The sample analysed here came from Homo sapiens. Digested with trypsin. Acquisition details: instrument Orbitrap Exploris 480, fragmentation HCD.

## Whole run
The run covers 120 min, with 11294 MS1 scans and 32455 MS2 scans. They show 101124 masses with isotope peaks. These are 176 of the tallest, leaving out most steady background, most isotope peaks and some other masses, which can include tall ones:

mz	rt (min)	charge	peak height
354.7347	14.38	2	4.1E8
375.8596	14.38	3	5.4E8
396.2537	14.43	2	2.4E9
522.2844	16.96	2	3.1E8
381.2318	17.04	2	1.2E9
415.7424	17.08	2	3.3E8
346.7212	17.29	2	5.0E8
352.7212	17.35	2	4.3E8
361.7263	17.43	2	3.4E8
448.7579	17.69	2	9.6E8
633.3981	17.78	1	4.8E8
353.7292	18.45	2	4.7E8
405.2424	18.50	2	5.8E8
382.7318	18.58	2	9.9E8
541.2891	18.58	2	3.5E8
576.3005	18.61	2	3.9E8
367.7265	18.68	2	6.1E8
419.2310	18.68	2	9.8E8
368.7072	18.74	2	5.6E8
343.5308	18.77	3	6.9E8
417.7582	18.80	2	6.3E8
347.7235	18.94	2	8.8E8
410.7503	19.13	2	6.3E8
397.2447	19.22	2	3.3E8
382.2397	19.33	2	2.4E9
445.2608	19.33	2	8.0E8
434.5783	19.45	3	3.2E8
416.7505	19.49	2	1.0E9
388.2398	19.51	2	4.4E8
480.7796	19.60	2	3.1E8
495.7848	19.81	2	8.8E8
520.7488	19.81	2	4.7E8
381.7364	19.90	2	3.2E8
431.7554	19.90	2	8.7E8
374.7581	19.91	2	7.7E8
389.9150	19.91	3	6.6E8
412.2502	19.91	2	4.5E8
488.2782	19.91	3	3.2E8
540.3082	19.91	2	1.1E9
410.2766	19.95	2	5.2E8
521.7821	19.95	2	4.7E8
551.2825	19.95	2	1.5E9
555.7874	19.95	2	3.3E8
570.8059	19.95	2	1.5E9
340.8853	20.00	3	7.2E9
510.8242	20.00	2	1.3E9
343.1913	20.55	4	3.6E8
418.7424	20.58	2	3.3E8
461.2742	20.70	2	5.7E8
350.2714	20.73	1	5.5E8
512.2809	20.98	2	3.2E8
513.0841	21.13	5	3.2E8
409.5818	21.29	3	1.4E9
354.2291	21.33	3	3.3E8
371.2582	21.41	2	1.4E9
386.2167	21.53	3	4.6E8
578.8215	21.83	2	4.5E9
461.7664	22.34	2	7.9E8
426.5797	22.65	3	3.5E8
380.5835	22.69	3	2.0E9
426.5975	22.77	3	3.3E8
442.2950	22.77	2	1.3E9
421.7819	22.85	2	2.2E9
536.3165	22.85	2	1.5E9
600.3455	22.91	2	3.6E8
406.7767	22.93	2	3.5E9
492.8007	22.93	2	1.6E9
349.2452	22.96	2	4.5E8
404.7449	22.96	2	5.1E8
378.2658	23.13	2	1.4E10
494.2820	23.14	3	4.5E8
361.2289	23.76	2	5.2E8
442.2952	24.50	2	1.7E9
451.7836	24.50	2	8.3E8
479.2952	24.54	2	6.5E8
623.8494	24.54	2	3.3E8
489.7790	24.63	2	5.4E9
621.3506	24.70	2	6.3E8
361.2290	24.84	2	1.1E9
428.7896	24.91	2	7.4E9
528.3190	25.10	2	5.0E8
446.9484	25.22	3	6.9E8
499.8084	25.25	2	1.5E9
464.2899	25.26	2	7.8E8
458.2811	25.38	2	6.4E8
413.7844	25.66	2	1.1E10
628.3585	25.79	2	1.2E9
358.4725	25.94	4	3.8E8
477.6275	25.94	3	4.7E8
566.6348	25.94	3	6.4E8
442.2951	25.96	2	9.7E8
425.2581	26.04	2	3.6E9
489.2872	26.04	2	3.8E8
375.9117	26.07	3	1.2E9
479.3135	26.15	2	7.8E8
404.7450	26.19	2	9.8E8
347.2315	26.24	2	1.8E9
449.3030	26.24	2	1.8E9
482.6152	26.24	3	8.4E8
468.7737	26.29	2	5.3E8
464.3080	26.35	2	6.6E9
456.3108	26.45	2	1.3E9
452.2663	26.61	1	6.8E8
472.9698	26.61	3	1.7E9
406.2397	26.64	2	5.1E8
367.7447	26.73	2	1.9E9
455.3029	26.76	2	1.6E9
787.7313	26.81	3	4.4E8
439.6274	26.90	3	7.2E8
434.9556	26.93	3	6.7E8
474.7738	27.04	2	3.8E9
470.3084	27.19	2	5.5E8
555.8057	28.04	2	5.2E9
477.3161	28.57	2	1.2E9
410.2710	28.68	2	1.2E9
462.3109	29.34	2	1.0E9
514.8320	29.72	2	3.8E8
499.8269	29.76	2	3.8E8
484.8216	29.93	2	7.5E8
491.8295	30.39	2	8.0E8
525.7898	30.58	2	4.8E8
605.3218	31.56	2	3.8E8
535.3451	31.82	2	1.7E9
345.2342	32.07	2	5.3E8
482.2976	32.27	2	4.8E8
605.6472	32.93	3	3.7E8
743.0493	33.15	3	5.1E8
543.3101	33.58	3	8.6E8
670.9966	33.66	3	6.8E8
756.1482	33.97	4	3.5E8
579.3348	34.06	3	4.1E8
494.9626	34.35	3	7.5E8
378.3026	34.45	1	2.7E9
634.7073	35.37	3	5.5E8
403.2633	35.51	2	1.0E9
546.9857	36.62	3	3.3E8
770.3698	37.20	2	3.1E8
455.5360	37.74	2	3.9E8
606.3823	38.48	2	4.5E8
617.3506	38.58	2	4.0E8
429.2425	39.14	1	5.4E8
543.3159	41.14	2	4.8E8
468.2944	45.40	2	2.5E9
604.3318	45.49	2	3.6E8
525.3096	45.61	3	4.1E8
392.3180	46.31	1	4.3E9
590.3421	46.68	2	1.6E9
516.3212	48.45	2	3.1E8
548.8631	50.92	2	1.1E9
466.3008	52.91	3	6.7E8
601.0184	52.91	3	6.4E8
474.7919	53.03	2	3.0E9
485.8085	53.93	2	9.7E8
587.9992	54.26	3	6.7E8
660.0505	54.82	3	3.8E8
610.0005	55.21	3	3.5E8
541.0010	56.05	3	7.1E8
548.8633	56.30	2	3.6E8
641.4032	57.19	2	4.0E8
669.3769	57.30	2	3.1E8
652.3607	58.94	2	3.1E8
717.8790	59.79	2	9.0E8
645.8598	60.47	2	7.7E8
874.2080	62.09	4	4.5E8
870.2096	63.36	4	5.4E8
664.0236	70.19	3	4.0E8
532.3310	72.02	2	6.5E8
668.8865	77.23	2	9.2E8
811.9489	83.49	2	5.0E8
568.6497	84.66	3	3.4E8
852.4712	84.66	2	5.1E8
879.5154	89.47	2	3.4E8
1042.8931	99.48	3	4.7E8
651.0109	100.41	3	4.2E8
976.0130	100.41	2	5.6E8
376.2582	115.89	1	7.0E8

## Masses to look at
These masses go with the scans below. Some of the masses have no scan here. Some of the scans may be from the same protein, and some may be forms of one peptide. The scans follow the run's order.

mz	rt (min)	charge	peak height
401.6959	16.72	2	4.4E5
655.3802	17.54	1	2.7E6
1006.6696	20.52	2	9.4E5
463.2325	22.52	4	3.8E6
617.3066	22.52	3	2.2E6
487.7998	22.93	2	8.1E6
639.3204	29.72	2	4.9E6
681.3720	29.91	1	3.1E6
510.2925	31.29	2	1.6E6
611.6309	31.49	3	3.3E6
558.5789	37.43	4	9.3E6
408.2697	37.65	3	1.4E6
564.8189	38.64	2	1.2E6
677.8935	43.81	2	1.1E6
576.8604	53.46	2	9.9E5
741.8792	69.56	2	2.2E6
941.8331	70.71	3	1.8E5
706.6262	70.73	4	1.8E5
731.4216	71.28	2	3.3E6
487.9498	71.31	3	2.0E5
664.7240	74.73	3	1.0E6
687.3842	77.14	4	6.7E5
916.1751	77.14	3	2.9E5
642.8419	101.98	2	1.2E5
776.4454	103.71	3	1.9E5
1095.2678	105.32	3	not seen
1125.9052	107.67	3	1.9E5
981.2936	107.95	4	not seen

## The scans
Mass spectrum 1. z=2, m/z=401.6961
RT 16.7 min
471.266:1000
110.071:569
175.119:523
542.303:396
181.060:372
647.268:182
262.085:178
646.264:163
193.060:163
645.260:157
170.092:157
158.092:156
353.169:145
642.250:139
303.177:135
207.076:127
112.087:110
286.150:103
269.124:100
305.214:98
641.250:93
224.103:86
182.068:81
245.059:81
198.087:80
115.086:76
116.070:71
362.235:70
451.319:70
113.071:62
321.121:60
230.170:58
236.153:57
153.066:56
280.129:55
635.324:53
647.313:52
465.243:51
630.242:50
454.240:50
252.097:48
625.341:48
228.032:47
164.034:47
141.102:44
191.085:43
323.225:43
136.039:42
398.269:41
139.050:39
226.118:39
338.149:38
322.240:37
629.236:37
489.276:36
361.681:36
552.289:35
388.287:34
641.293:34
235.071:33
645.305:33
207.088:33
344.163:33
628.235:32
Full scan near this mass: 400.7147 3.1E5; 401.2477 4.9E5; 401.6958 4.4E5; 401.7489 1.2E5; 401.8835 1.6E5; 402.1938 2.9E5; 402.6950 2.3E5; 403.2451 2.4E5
Top candidate: none found

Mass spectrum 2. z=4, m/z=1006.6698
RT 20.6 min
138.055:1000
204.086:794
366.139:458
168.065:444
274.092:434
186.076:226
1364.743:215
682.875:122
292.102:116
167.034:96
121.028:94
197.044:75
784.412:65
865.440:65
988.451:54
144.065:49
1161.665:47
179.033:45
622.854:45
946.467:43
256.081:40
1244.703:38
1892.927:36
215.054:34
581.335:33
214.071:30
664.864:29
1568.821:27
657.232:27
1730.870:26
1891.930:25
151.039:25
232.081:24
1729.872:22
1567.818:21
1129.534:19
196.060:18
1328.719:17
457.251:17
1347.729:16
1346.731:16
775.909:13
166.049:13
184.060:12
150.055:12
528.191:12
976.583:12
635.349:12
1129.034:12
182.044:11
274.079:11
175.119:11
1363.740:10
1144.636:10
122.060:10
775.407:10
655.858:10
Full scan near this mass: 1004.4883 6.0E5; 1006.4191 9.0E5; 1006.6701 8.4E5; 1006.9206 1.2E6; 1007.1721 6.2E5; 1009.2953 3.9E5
Top candidate: no peptide assigned

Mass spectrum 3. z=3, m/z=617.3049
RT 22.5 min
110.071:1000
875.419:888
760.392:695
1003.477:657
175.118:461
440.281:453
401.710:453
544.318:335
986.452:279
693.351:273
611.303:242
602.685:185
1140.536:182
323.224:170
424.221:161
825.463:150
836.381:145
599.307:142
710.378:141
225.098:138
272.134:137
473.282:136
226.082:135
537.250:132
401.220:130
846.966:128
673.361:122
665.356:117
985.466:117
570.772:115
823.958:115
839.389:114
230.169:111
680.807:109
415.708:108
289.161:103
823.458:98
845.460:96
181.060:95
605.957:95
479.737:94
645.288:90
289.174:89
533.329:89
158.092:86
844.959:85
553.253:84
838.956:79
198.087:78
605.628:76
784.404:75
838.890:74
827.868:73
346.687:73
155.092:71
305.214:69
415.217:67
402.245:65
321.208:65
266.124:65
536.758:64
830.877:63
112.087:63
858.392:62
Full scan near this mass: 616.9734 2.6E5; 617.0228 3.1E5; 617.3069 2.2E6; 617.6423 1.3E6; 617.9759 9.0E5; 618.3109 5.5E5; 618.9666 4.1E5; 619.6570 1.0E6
Top candidate: (+304.21)-QNYHQDSEAAINR
Confidence in the match: firm
Not ruled out: none in contention
Marked peaks: [(175.118, "y1"), (289.161, "y2"), (402.245, "y3"), (473.282, "y4"), (544.318, "y5"), (673.361, "y6"), (760.392, "y7"), (875.419, "y8"), (1003.477, "y9"), (1140.536, "y10"), (570.772, "y10 2+"), (710.378, "b3"), (424.221, "b4 2+"), (158.092, "y1-NH3"), (272.134, "y2-NH3"), (858.392, "y8-NH3"), (985.466, "y9-H2O"), (986.452, "y9-NH3"), (693.351, "b3-NH3"), (415.217, "b4-H2O 2+"), (415.708, "b4-NH3 2+"), (479.737, "b5-NH3 2+"), (536.758, "b6-H2O 2+"), (537.250, "b6-NH3 2+"), (645.288, "b8-NH3 2+"), (680.807, "b9-NH3 2+"), (611.303, "precursor-H2O 3+"), (266.124, "internal-HQ"), (110.071, "imm(H)"), (112.087, "imm(R-NH3)"), (305.214, "cleaved tag")]

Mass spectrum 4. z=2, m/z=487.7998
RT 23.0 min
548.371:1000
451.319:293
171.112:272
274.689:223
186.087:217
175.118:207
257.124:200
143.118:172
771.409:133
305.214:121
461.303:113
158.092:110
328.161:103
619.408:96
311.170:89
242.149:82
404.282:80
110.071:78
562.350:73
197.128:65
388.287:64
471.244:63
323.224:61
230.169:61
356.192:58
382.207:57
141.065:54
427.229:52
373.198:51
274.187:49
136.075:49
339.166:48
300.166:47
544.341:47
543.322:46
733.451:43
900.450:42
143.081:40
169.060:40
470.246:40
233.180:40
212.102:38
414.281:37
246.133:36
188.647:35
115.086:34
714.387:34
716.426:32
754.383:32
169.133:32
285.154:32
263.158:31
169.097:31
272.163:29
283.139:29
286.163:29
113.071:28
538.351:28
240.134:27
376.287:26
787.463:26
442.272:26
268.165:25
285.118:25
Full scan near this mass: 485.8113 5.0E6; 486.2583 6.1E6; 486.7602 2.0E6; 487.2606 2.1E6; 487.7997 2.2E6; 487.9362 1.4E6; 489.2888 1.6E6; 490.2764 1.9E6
Top candidate: VAANAPK(+304.21)
Confidence in the match: firm
Not ruled out: none in contention
Marked peaks: [(451.319, "y1"), (548.371, "y2"), (619.408, "y3"), (733.451, "y4"), (171.112, "b2"), (242.149, "b3"), (356.192, "b4"), (427.229, "b5"), (716.426, "y4-NH3"), (787.463, "y5-NH3"), (339.166, "b4-NH3"), (143.118, "a2"), (257.124, "internal-AAN"), (283.139, "internal-NAP"), (328.161, "internal-AANA"), (305.214, "cleaved tag")]

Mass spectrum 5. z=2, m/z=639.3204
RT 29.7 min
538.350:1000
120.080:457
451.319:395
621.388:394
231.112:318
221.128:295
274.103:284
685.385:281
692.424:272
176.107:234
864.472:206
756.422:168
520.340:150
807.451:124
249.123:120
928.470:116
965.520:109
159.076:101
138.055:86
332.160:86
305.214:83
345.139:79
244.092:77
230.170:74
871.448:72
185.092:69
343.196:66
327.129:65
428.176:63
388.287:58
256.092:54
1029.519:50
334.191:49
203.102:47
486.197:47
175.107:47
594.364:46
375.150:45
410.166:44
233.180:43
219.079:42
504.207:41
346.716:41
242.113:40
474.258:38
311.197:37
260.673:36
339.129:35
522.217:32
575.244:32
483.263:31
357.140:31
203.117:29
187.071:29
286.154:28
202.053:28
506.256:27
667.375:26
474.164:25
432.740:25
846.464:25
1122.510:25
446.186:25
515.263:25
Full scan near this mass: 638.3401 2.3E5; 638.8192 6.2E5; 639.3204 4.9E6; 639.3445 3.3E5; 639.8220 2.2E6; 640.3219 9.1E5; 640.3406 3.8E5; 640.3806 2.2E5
Top candidate: FTTGDAM(+15.99)SK(+304.21)
Confidence in the match: firm
Not ruled out: none in contention
Marked peaks: [(451.319, "y1"), (538.350, "y2"), (685.385, "y3"), (756.422, "y4"), (871.448, "y5"), (928.470, "y6"), (1029.519, "y7"), (515.263, "y7 2+"), (249.123, "b2"), (522.217, "b5"), (520.340, "y2-H2O"), (621.388, "y3-CH4SO"), (667.375, "y3-H2O"), (692.424, "y4-CH4SO"), (807.451, "y5-CH4SO"), (864.472, "y6-CH4SO"), (965.520, "y7-CH4SO"), (483.263, "y7-CH4SO 2+"), (506.256, "y7-H2O 2+"), (231.112, "b2-H2O"), (332.160, "b3-H2O"), (504.207, "b5-H2O"), (575.244, "b6-H2O"), (221.128, "a2"), (159.076, "internal-TG"), (175.107, "internal-TT-CO"), (185.092, "internal-TT-H2O"), (187.071, "internal-DA"), (203.102, "internal-TT"), (219.079, "internal-AM(+15.99)"), (244.092, "internal-GDA"), (256.092, "internal-TGD-H2O"), (274.103, "internal-TGD"), (345.139, "internal-TGDA"), (375.150, "internal-TTGD"), (120.080, "imm(F)"), (305.214, "cleaved tag")]

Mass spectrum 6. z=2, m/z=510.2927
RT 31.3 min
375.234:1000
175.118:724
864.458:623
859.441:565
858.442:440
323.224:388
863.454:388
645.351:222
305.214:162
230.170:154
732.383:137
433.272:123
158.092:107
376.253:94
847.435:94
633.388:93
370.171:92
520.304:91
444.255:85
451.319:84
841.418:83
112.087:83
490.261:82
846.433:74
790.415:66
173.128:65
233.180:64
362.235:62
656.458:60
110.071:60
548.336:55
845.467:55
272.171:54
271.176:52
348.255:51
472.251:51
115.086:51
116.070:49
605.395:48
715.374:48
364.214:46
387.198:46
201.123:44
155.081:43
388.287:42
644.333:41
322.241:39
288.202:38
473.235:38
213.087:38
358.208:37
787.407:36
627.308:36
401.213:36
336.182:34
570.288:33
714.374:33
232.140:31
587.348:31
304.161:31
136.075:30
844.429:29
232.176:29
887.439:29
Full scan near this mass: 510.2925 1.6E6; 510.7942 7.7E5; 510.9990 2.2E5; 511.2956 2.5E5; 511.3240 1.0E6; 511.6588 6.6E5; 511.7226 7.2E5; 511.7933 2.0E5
Top candidate: (+304.21)-AGPN(+0.98)SLR
Confidence in the match: firm
Not ruled out: none in contention
Marked peaks: [(175.118, "y1"), (288.202, "y2"), (375.234, "y3"), (490.261, "y4"), (644.333, "y6"), (376.253, "b1"), (433.272, "b2"), (645.351, "b4"), (732.383, "b5"), (845.467, "b6"), (158.092, "y1-NH3"), (271.176, "y2-NH3"), (358.208, "y3-NH3"), (472.251, "y4-H2O"), (473.235, "y4-NH3"), (570.288, "y5-NH3"), (627.308, "y6-NH3"), (714.374, "b5-H2O"), (348.255, "a1"), (112.087, "imm(R-NH3)"), (305.214, "cleaved tag")]

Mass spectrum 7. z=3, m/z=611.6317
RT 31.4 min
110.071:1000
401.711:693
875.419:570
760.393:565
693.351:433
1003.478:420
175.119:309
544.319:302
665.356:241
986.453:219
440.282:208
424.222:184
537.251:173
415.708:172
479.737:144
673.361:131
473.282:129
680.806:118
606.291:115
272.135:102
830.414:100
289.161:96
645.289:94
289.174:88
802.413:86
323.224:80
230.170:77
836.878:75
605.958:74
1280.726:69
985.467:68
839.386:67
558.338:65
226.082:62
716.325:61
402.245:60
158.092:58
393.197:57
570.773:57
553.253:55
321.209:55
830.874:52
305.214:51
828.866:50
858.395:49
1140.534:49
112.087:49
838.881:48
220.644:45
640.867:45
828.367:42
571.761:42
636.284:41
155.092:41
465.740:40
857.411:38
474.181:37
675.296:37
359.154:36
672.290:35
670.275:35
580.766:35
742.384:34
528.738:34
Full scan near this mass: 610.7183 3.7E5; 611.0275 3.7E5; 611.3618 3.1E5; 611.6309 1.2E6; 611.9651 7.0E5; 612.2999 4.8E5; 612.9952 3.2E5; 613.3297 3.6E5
Top candidate: (+304.21)-Q(-17.03)NYHQDSEAAINR
Confidence in the match: tentative
Not ruled out: (+304.21)-QN(-17.03)YHQDSEAAINR (speculative)
Same sequence; the site is what is uncertain.
Marked peaks for the first candidate: [(175.119, "y1"), (289.161, "y2"), (402.245, "y3"), (473.282, "y4"), (544.319, "y5"), (673.361, "y6"), (760.393, "y7"), (875.419, "y8"), (1003.478, "y9"), (1140.534, "y10"), (570.773, "y10 2+"), (693.351, "b3"), (830.414, "b4"), (415.708, "b4 2+"), (479.737, "b5 2+"), (537.251, "b6 2+"), (580.766, "b7 2+"), (645.289, "b8 2+"), (680.806, "b9 2+"), (716.325, "b10 2+"), (158.092, "y1-NH3"), (272.135, "y2-NH3"), (742.384, "y7-H2O"), (857.411, "y8-H2O"), (858.395, "y8-NH3"), (985.467, "y9-H2O"), (986.453, "y9-NH3"), (528.738, "b6-NH3 2+"), (571.761, "b7-H2O 2+"), (636.284, "b8-H2O 2+"), (672.290, "b9-NH3 2+"), (665.356, "a3"), (802.413, "a4"), (605.958, "precursor-NH3 3+"), (359.154, "internal-SEAA"), (110.071, "imm(H)"), (112.087, "imm(R-NH3)"), (305.214, "cleaved tag"), (606.291, "precursor-NH3 3+ isotope")]

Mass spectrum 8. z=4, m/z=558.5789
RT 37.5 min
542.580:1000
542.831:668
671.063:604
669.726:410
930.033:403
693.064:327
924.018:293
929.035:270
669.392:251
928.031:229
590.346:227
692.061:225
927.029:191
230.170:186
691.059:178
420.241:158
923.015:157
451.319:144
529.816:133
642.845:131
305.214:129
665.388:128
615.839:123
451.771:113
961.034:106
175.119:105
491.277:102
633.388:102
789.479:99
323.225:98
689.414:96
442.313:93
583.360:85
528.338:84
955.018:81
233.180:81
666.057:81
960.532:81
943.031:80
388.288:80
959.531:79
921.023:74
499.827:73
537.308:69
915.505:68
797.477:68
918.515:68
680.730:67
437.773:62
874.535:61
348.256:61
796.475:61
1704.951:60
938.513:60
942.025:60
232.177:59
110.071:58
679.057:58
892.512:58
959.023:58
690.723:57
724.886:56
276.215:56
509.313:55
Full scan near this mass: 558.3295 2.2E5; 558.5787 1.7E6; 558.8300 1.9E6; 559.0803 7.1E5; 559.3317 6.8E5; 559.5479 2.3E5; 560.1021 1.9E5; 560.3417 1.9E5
Top candidate: (+304.21)-DAVVGRPSM(+15.99)DK(+304.21)K(+304.21)
Confidence in the match: good
Not ruled out: none in contention
Marked peaks: [(451.319, "y1"), (442.313, "y2 2+"), (499.827, "y3 2+"), (665.388, "y6 2+"), (420.241, "b1"), (491.277, "b2"), (590.346, "b3"), (689.414, "b4"), (451.771, "b6 2+"), (633.388, "y6-CH4SO 2+"), (542.580, "precursor-CH4SO 4+"), (305.214, "cleaved tag"), (542.831, "precursor-CH4SO 4+ isotope")]

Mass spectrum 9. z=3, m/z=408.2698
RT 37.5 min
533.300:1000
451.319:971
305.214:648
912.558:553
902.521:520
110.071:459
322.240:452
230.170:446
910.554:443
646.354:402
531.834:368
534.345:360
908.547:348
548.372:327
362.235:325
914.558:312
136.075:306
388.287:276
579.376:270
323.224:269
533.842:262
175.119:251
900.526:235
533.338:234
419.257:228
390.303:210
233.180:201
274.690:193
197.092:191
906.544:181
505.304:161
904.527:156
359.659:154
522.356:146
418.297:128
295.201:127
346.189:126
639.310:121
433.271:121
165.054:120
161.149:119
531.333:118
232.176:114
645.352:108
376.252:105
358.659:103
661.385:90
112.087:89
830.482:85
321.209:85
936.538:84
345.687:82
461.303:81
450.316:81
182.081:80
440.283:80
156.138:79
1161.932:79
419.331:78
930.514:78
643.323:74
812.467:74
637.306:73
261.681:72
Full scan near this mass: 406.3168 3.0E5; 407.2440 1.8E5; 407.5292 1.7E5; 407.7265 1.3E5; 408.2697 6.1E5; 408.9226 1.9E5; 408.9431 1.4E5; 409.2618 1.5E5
Top candidate: unknown

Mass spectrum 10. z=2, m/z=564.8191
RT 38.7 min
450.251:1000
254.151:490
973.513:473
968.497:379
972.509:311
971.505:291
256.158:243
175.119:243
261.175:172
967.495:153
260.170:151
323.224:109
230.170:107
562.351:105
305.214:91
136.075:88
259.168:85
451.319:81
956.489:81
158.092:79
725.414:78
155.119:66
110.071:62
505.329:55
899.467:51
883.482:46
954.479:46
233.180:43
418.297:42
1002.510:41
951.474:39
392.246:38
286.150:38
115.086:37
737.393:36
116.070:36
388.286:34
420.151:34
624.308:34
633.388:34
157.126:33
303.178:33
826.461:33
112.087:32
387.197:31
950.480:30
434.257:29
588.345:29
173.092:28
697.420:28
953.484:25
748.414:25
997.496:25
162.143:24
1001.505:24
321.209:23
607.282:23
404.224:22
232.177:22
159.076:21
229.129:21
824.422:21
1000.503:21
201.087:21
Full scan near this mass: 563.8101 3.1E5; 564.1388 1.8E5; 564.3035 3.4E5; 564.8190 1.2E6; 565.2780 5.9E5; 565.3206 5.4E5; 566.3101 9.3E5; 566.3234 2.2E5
Top candidate: (+304.21)-SLGYTGAR
Confidence in the match: firm
Not ruled out: none in contention
Marked peaks: [(175.119, "y1"), (303.178, "y3"), (404.224, "y4"), (624.308, "y6"), (737.393, "y7"), (392.246, "b1"), (505.329, "b2"), (562.351, "b3"), (725.414, "b4"), (826.461, "b5"), (883.482, "b6"), (158.092, "y1-NH3"), (229.129, "y2-NH3"), (286.150, "y3-NH3"), (387.197, "y4-NH3"), (607.282, "y6-NH3"), (697.420, "a4"), (112.087, "imm(R-NH3)"), (136.075, "imm(Y)"), (305.214, "cleaved tag")]

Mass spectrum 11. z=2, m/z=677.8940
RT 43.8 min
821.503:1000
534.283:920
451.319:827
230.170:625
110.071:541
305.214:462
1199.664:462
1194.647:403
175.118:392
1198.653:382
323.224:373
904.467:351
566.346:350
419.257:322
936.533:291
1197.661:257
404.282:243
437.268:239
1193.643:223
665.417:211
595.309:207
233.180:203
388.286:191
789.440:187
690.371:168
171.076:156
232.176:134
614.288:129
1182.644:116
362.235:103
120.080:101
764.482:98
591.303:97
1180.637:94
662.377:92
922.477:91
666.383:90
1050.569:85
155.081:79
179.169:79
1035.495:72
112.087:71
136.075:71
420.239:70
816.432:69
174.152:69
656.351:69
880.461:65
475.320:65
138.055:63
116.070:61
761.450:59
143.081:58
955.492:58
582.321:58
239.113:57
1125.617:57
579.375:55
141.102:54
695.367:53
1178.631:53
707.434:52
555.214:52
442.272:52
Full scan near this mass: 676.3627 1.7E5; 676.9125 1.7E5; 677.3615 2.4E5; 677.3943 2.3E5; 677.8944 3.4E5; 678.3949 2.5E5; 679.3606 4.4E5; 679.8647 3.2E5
Top candidate: (+304.21)-NN(+0.98)GVVDK(+304.21)
Confidence in the match: firm
Not ruled out: none in contention
Marked peaks: [(451.319, "y1"), (566.346, "y2"), (665.417, "y3"), (764.482, "y4"), (821.503, "y5"), (936.533, "y6"), (419.257, "b1"), (534.283, "b2"), (591.303, "b3"), (690.371, "b4"), (789.440, "b5"), (904.467, "b6"), (662.377, "a4"), (761.450, "a5"), (305.214, "cleaved tag")]

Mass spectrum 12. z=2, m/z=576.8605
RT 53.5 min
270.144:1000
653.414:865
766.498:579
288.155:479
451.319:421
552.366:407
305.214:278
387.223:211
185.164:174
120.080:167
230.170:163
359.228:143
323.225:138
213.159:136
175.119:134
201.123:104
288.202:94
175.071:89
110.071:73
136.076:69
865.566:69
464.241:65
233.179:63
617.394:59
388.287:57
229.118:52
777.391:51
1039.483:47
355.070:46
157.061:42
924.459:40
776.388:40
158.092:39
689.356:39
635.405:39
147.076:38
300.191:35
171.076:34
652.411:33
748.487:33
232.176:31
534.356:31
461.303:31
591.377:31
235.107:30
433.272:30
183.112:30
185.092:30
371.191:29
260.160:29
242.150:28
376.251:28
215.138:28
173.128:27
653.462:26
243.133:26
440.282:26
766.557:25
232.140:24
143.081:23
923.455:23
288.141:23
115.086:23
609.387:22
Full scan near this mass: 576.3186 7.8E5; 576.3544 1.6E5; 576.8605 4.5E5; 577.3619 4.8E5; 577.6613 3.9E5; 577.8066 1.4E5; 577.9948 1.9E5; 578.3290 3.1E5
Top candidate: SSLVITTK(+304.21)
Confidence in the match: firm
Not ruled out: none in contention
Marked peaks: [(451.319, "y1"), (552.366, "y2"), (653.414, "y3"), (766.498, "y4"), (865.566, "y5"), (175.071, "b2"), (288.155, "b3"), (387.223, "b4"), (534.356, "y2-H2O"), (635.405, "y3-H2O"), (748.487, "y4-H2O"), (157.061, "b2-H2O"), (270.144, "b3-H2O"), (147.076, "a2"), (260.160, "a3"), (359.228, "a4"), (173.128, "internal-SL-CO"), (183.112, "internal-SL-H2O"), (185.164, "internal-LV-CO"), (201.123, "internal-SL"), (213.159, "internal-LV"), (215.138, "internal-IT"), (300.191, "internal-SLV"), (305.214, "cleaved tag")]

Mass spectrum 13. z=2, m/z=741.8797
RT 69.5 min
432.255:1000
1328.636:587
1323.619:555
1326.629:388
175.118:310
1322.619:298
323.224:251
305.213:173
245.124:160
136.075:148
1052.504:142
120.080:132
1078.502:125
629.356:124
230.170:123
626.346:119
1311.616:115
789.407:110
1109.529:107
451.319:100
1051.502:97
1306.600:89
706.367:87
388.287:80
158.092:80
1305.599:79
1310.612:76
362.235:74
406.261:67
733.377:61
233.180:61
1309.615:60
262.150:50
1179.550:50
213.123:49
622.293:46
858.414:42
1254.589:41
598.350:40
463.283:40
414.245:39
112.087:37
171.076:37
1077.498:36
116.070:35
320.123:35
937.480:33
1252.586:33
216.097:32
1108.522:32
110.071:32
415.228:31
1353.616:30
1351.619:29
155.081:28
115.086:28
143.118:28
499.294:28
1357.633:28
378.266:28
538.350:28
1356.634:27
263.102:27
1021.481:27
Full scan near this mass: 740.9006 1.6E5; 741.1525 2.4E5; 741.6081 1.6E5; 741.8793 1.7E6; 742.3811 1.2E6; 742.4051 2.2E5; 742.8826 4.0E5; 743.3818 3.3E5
Top candidate: (+304.21)-TGYYFDGISR
Confidence in the match: firm
Not ruled out: none in contention
Marked peaks: [(175.118, "y1"), (262.150, "y2"), (432.255, "y4"), (1077.498, "y9"), (406.261, "b1"), (463.283, "b2"), (626.346, "b3"), (789.407, "b4"), (1051.502, "b6"), (1108.522, "b7"), (158.092, "y1-NH3"), (245.124, "y2-NH3"), (414.245, "y4-H2O"), (415.228, "y4-NH3"), (378.266, "a1"), (598.350, "a3"), (320.123, "internal-FDG"), (112.087, "imm(R-NH3)"), (120.080, "imm(F)"), (136.075, "imm(Y)"), (305.213, "cleaved tag")]

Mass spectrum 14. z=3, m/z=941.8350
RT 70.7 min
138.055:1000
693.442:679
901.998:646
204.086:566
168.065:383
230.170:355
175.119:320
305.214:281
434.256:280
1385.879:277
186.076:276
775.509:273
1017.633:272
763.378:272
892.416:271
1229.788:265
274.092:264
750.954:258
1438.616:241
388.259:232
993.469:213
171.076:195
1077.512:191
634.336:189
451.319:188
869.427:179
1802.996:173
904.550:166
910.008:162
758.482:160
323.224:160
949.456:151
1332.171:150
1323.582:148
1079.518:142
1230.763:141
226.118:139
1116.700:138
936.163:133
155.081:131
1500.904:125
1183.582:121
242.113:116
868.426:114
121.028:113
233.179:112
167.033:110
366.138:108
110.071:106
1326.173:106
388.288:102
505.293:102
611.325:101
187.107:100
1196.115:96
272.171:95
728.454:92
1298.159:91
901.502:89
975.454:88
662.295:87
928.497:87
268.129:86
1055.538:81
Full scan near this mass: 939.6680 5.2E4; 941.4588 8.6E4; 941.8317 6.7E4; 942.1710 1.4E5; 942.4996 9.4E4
Top candidate: (+304.21)-EAEEETTNDN(+0.98)GVLVLEPARK(+304.21)
Confidence in the match: firm
Not ruled out: none in contention
Marked peaks: [(451.319, "y1"), (775.509, "y4"), (388.259, "y4 2+"), (904.550, "y5"), (1017.633, "y6"), (1116.700, "y7"), (1229.788, "y8"), (1385.879, "y10"), (693.442, "y10 2+"), (1500.904, "y11"), (750.954, "y11 2+"), (434.256, "b1"), (505.293, "b2"), (634.336, "b3"), (763.378, "b4"), (892.416, "b5"), (993.469, "b6"), (1323.582, "b9"), (1438.616, "b10"), (758.482, "y4-NH3"), (975.454, "b6-H2O"), (936.163, "precursor-NH3 3+"), (305.214, "cleaved tag")]

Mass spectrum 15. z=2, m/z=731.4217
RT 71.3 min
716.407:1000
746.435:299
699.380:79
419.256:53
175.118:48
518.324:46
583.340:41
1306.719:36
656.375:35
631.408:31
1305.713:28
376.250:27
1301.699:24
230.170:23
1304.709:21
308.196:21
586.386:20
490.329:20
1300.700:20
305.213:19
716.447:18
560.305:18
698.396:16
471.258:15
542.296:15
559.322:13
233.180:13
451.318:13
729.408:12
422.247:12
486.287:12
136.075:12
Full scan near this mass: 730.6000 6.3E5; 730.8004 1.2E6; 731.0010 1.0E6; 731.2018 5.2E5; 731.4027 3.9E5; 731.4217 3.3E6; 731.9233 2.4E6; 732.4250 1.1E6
Top candidate: (+304.21)-NVIDPPIYAR
Confidence in the match: firm
Not ruled out: none in contention
Marked peaks: [(175.118, "y1"), (716.407, "y6"), (419.256, "b1"), (518.324, "b2"), (631.408, "b3"), (746.435, "b4"), (699.380, "y6-NH3"), (729.408, "b4-NH3"), (490.329, "a2"), (308.196, "internal-PPI"), (471.258, "internal-PPIY"), (542.296, "internal-PPIYA"), (136.075, "imm(Y)"), (305.213, "cleaved tag")]

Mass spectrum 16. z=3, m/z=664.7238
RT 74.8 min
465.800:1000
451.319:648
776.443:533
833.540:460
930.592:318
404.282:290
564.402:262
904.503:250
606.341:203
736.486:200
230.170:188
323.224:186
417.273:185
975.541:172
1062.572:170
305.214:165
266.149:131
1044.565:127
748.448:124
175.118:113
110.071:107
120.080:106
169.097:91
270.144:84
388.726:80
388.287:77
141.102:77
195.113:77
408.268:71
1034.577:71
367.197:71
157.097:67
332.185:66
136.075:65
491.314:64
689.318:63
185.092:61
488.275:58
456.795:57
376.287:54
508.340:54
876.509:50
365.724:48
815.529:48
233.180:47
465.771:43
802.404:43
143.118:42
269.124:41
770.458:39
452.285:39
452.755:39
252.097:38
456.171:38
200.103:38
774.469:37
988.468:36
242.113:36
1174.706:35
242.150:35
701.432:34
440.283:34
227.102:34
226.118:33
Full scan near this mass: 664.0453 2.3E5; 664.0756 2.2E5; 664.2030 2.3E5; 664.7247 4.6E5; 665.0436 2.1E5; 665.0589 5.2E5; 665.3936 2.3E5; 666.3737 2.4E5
Top candidate: (+304.21)-VSDGLQASPPATLK(+304.21)
Confidence in the match: firm
Not ruled out: none in contention
Marked peaks: [(451.319, "y1"), (564.402, "y2"), (736.486, "y4"), (833.540, "y5"), (417.273, "y5 2+"), (930.592, "y6"), (465.800, "y6 2+"), (404.282, "b1"), (491.314, "b2"), (606.341, "b3"), (776.443, "b5"), (904.503, "b6"), (975.541, "b7"), (1062.572, "b8"), (815.529, "y5-H2O"), (408.268, "y5-H2O 2+"), (456.795, "y6-H2O 2+"), (1044.565, "b8-H2O"), (376.287, "a1"), (748.448, "a5"), (876.509, "a6"), (1034.577, "a8"), (141.102, "internal-PA-CO"), (157.097, "internal-SP-CO"), (169.097, "internal-PA"), (185.092, "internal-SP"), (195.113, "internal-PP"), (200.103, "internal-QA"), (242.150, "internal-LQ"), (266.149, "internal-PPA"), (270.144, "internal-PAT"), (367.197, "internal-PPAT"), (305.214, "cleaved tag")]

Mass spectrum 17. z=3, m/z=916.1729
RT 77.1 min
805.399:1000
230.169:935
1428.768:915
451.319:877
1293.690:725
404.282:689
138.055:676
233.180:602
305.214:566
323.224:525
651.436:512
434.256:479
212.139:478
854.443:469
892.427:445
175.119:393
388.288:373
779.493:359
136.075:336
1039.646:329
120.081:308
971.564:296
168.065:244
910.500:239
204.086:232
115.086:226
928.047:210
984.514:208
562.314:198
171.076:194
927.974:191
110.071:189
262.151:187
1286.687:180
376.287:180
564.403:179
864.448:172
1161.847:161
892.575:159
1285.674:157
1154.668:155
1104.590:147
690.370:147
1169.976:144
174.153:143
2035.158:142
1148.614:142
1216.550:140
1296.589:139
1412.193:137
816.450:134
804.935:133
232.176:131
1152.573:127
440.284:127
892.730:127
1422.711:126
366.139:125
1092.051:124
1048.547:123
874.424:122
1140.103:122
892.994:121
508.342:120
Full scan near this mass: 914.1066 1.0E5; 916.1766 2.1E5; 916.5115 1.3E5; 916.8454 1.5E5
Top candidate: (+304.21)-EQQDSPGNK(+304.21)DFLQSLK(+304.21)
Confidence in the match: firm
Not ruled out: none in contention
Marked peaks: [(451.319, "y1"), (564.403, "y2"), (651.436, "y3"), (779.493, "y4"), (892.575, "y5"), (1039.646, "y6"), (1154.668, "y7"), (928.047, "y11 2+"), (971.564, "y12 2+"), (434.256, "b1"), (562.314, "b2"), (690.370, "b3"), (805.399, "b4"), (892.427, "b5"), (854.443, "b10 2+"), (927.974, "b11 2+"), (984.514, "b12 2+"), (1048.547, "b13 2+"), (1148.614, "b15 2+"), (874.424, "b5-H2O"), (910.500, "precursor-NH3 3+"), (816.450, "internal-PGNK(+304.21)D"), (120.081, "imm(F)"), (305.214, "cleaved tag")]

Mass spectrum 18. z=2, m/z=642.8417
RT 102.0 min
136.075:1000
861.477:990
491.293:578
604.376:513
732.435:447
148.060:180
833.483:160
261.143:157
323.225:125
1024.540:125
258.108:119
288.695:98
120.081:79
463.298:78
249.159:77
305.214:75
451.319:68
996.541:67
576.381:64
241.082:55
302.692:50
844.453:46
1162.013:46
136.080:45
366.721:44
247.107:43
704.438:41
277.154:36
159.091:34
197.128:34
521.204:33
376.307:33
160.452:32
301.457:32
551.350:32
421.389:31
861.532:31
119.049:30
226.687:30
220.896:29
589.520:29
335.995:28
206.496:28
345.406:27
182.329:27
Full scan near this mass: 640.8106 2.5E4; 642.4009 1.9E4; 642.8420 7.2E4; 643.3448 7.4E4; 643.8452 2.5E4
Top candidate: (+304.21)-WIQEYLE
Confidence in the match: firm
Not ruled out: none in contention
Marked peaks: [(148.060, "y1"), (261.143, "y2"), (491.293, "b1"), (604.376, "b2"), (732.435, "b3"), (861.477, "b4"), (1024.540, "b5"), (844.453, "b4-NH3"), (463.298, "a1"), (576.381, "a2"), (704.438, "a3"), (833.483, "a4"), (996.541, "a5"), (249.159, "internal-YL-CO"), (258.108, "internal-QE"), (277.154, "internal-YL"), (136.075, "imm(Y)"), (159.091, "imm(W)"), (305.214, "cleaved tag")]

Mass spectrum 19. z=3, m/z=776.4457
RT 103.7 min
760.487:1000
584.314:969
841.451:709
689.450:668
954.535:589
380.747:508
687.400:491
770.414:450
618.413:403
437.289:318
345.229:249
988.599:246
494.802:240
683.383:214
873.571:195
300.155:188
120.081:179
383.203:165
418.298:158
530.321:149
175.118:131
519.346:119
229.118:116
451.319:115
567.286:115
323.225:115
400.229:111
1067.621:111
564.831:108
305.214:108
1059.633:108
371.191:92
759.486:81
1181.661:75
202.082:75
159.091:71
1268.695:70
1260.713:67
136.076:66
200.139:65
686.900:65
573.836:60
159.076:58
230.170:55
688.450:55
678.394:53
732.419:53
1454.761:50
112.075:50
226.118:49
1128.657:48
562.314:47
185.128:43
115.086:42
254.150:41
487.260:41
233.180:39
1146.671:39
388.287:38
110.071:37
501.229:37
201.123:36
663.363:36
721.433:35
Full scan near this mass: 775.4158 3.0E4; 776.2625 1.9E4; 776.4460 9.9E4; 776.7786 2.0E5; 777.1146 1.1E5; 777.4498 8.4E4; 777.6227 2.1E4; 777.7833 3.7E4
Top candidate: (+304.21)-ITVAALDASNLLASVPSPQR
Confidence in the match: firm
Not ruled out: none in contention
Marked peaks: [(175.118, "y1"), (400.229, "y3"), (487.260, "y4"), (584.314, "y5"), (683.383, "y6"), (770.414, "y7"), (841.451, "y8"), (954.535, "y9"), (1067.621, "y10"), (1181.661, "y11"), (1268.695, "y12"), (1454.761, "y14"), (418.298, "b1"), (519.346, "b2"), (618.413, "b3"), (689.450, "b4"), (760.487, "b5"), (873.571, "b6"), (988.599, "b7"), (1059.633, "b8"), (1146.671, "b9"), (1260.713, "b10"), (383.203, "y3-NH3"), (567.286, "y5-NH3"), (1128.657, "b9-H2O"), (159.076, "internal-AS"), (185.128, "internal-AL"), (201.123, "internal-TV"), (202.082, "internal-SN"), (226.118, "internal-PQ"), (229.118, "internal-LD"), (300.155, "internal-ALD"), (371.191, "internal-AALD"), (305.214, "cleaved tag")]

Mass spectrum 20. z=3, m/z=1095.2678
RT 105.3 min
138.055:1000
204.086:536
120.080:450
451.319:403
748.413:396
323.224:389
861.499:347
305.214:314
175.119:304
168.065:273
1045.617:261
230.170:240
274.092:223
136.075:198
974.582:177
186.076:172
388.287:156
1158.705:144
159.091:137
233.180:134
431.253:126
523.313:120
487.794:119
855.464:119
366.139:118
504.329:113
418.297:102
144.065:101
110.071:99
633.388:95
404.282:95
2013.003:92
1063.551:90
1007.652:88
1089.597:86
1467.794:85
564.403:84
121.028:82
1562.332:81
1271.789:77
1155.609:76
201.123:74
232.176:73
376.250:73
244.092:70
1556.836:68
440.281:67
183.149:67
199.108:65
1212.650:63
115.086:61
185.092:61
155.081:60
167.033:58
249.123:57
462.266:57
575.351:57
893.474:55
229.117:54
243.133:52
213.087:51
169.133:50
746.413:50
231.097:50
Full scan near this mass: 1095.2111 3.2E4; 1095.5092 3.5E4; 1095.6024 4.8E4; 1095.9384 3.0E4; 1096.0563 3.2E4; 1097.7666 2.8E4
Top candidate: (+304.21)-SLQDIIAILGMDELSEEDK(+304.21)LTVSR
Confidence in the match: firm
Not ruled out: none in contention
Marked peaks: [(175.119, "y1"), (462.266, "y4"), (575.351, "y5"), (1007.652, "y6"), (504.329, "y6 2+"), (1467.794, "y10"), (855.464, "y12 2+"), (2013.003, "y15"), (1063.551, "y16 2+"), (1155.609, "y18 2+"), (633.388, "b3"), (748.413, "b4"), (861.499, "b5"), (974.582, "b6"), (1045.617, "b7"), (1158.705, "b8"), (1271.789, "b9"), (1089.597, "precursor-NH3 3+"), (305.214, "cleaved tag")]

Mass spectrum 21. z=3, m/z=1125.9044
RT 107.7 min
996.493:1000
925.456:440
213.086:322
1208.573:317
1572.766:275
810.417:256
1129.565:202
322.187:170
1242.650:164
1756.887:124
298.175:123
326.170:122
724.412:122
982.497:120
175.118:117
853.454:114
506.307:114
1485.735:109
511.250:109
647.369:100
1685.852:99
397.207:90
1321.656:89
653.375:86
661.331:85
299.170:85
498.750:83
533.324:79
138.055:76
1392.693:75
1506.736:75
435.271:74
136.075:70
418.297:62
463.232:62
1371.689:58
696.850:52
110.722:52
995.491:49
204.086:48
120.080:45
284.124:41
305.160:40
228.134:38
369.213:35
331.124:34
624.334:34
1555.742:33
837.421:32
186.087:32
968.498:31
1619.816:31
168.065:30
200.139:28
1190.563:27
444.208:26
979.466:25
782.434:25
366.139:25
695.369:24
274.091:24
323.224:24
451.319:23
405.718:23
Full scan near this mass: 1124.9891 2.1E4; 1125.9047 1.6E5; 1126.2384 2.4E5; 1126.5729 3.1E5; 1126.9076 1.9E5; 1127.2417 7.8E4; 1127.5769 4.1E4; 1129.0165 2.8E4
Top candidate: (+304.21)-LDNYDAPDIANIAISNELFEEAFAIFR
Confidence in the match: firm
Not ruled out: none in contention
Marked peaks: [(175.118, "y1"), (322.187, "y2"), (435.271, "y3"), (506.307, "y4"), (653.375, "y5"), (724.412, "y6"), (853.454, "y7"), (982.497, "y8"), (1129.565, "y9"), (1242.650, "y10"), (1371.689, "y11"), (1485.735, "y12"), (1572.766, "y13"), (1685.852, "y14"), (1756.887, "y15"), (418.297, "b1"), (533.324, "b2"), (647.369, "b3"), (925.456, "b5"), (996.493, "b6"), (1208.573, "b8"), (1321.656, "b9"), (1392.693, "b10"), (1506.736, "b11"), (1619.816, "b12"), (305.160, "y2-NH3"), (1555.742, "y13-NH3"), (979.466, "b6-NH3"), (1190.563, "b8-H2O"), (968.498, "a6"), (186.087, "internal-AN"), (200.139, "internal-NI-CO"), (213.086, "internal-PD"), (228.134, "internal-NI"), (284.124, "internal-DAP"), (299.170, "internal-IAN"), (326.170, "internal-PDI"), (331.124, "internal-SNE"), (397.207, "internal-APDI"), (444.208, "internal-ISNE"), (511.250, "internal-PDIAN"), (624.334, "internal-PDIANI"), (120.080, "imm(F)"), (136.075, "imm(Y)")]

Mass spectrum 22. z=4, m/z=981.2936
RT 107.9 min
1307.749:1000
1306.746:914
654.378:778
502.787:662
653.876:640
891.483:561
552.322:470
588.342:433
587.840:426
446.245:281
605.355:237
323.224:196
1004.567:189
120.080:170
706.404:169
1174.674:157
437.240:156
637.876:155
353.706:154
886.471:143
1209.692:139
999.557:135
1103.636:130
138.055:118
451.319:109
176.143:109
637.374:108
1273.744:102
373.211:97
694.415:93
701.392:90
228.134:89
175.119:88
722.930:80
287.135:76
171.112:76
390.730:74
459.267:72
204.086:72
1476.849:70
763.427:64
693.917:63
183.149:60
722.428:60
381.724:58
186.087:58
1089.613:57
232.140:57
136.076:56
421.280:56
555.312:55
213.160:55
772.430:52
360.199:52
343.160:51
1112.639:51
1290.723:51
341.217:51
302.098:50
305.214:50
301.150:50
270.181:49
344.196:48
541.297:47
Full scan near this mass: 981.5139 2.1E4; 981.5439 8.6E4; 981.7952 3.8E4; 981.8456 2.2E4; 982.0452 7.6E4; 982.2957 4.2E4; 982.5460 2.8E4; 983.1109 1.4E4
Top candidate: (+304.21)-AGAATGRIVAVIGAVVDVQFDEGLPPILNALEVQGR selected as M+2
Confidence in the match: tentative
Not ruled out: (+304.21)-AGAATGRIVAVIGAVVDVQ(+0.98)FDEGLPPILNALEVQGR selected as M+1 (speculative)
The 1 Da shift has two readings: isotope or deamidation.
Marked peaks for the first candidate: [(175.119, "y1"), (232.140, "y2"), (360.199, "y3"), (459.267, "y4"), (701.392, "y6"), (772.430, "y7"), (886.471, "y8"), (999.557, "y9"), (1112.639, "y10"), (1209.692, "y11"), (605.355, "y11 2+"), (1306.746, "y12"), (653.876, "y12 2+"), (1476.849, "y14"), (228.134, "internal-GAV"), (270.181, "internal-VAV"), (301.150, "internal-GAAT"), (302.098, "internal-DEG"), (341.217, "internal-ILN"), (343.160, "internal-DVQ"), (421.280, "internal-LPPI"), (120.080, "imm(F)"), (305.214, "cleaved tag"), (654.378, "y12 2+ isotope"), (1307.749, "y12 isotope")]

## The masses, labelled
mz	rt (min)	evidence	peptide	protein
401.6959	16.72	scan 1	unknown	-
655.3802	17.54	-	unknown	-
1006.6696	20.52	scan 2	unknown	-
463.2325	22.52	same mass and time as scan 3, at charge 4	(+304.21)-QNYHQDSEAAINR	FTH1
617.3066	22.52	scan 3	(+304.21)-QNYHQDSEAAINR	FTH1
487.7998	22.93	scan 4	VAANAPK(+304.21)	CLTC
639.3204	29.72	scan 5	FTTGDAM(+15.99)SK(+304.21)	COTL1
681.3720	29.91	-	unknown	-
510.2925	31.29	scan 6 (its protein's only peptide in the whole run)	(+304.21)-AGPN(+0.98)SLR	FBLN7 (rests on one peptide)
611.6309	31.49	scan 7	(+304.21)-Q(-17.03)NYHQDSEAAINR (only a guess)	FTH1, if the peptide is right
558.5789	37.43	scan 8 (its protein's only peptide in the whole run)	(+304.21)-DAVVGRPSM(+15.99)DK(+304.21)K(+304.21)	ATL3 (rests on one peptide)
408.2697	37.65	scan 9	unknown	-
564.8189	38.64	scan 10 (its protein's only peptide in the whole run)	(+304.21)-SLGYTGAR	TSTD1 (rests on one peptide)
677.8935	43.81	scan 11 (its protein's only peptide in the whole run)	(+304.21)-NN(+0.98)GVVDK(+304.21)	ATIC (rests on one peptide)
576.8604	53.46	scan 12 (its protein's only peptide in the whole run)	SSLVITTK(+304.21)	KCNAB1 (or a close relative) (rests on one peptide)
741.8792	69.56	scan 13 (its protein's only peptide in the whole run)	(+304.21)-TGYYFDGISR	FBLN1 (rests on one peptide)
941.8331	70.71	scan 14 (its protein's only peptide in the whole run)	(+304.21)-EAEEETTNDN(+0.98)GVLVLEPARK(+304.21)	MCAM (rests on one peptide)
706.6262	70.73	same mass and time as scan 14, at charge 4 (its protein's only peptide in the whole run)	(+304.21)-EAEEETTNDN(+0.98)GVLVLEPARK(+304.21)	MCAM (rests on one peptide)
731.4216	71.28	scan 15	(+304.21)-NVIDPPIYAR	EDIL3
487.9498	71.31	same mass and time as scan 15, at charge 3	(+304.21)-NVIDPPIYAR	EDIL3
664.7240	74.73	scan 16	(+304.21)-VSDGLQASPPATLK(+304.21)	CSPG4
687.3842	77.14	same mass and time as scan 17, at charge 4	(+304.21)-EQQDSPGNK(+304.21)DFLQSLK(+304.21)	SERPINF2
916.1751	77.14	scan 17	(+304.21)-EQQDSPGNK(+304.21)DFLQSLK(+304.21)	SERPINF2
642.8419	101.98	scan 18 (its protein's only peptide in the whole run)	(+304.21)-WIQEYLE	CXCL12 (rests on one peptide)
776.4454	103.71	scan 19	(+304.21)-ITVAALDASNLLASVPSPQR	CSPG4
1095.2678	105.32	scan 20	(+304.21)-SLQDIIAILGMDELSEEDK(+304.21)LTVSR	ATP5F1B
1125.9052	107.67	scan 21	(+304.21)-LDNYDAPDIANIAISNELFEEAFAIFR	CLTC
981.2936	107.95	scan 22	(+304.21)-AGAATGRIVAVIGAVVDVQFDEGLPPILNALEVQGR selected as M+2 (uncertain)	ATP5F1B

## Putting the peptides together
- Scans 4 and 21: 2 peptides of Clathrin heavy chain 1 (CLTC, Q00610). These scans cover residues 383-389 and 1047-1073 of its 1675 residues.
- Scans 16 and 19: 2 peptides of Chondroitin sulfate proteoglycan 4 (CSPG4, Q6UVK1). These scans cover residues 642-655 and 1723-1742 of its 2322 residues.
- Scans 20 and 22: 2 peptides of ATP synthase F(1) complex subunit beta, mitochondrial (ATP5F1B, P06576). These scans cover residues 56-91 and 433-456 of its 529 residues.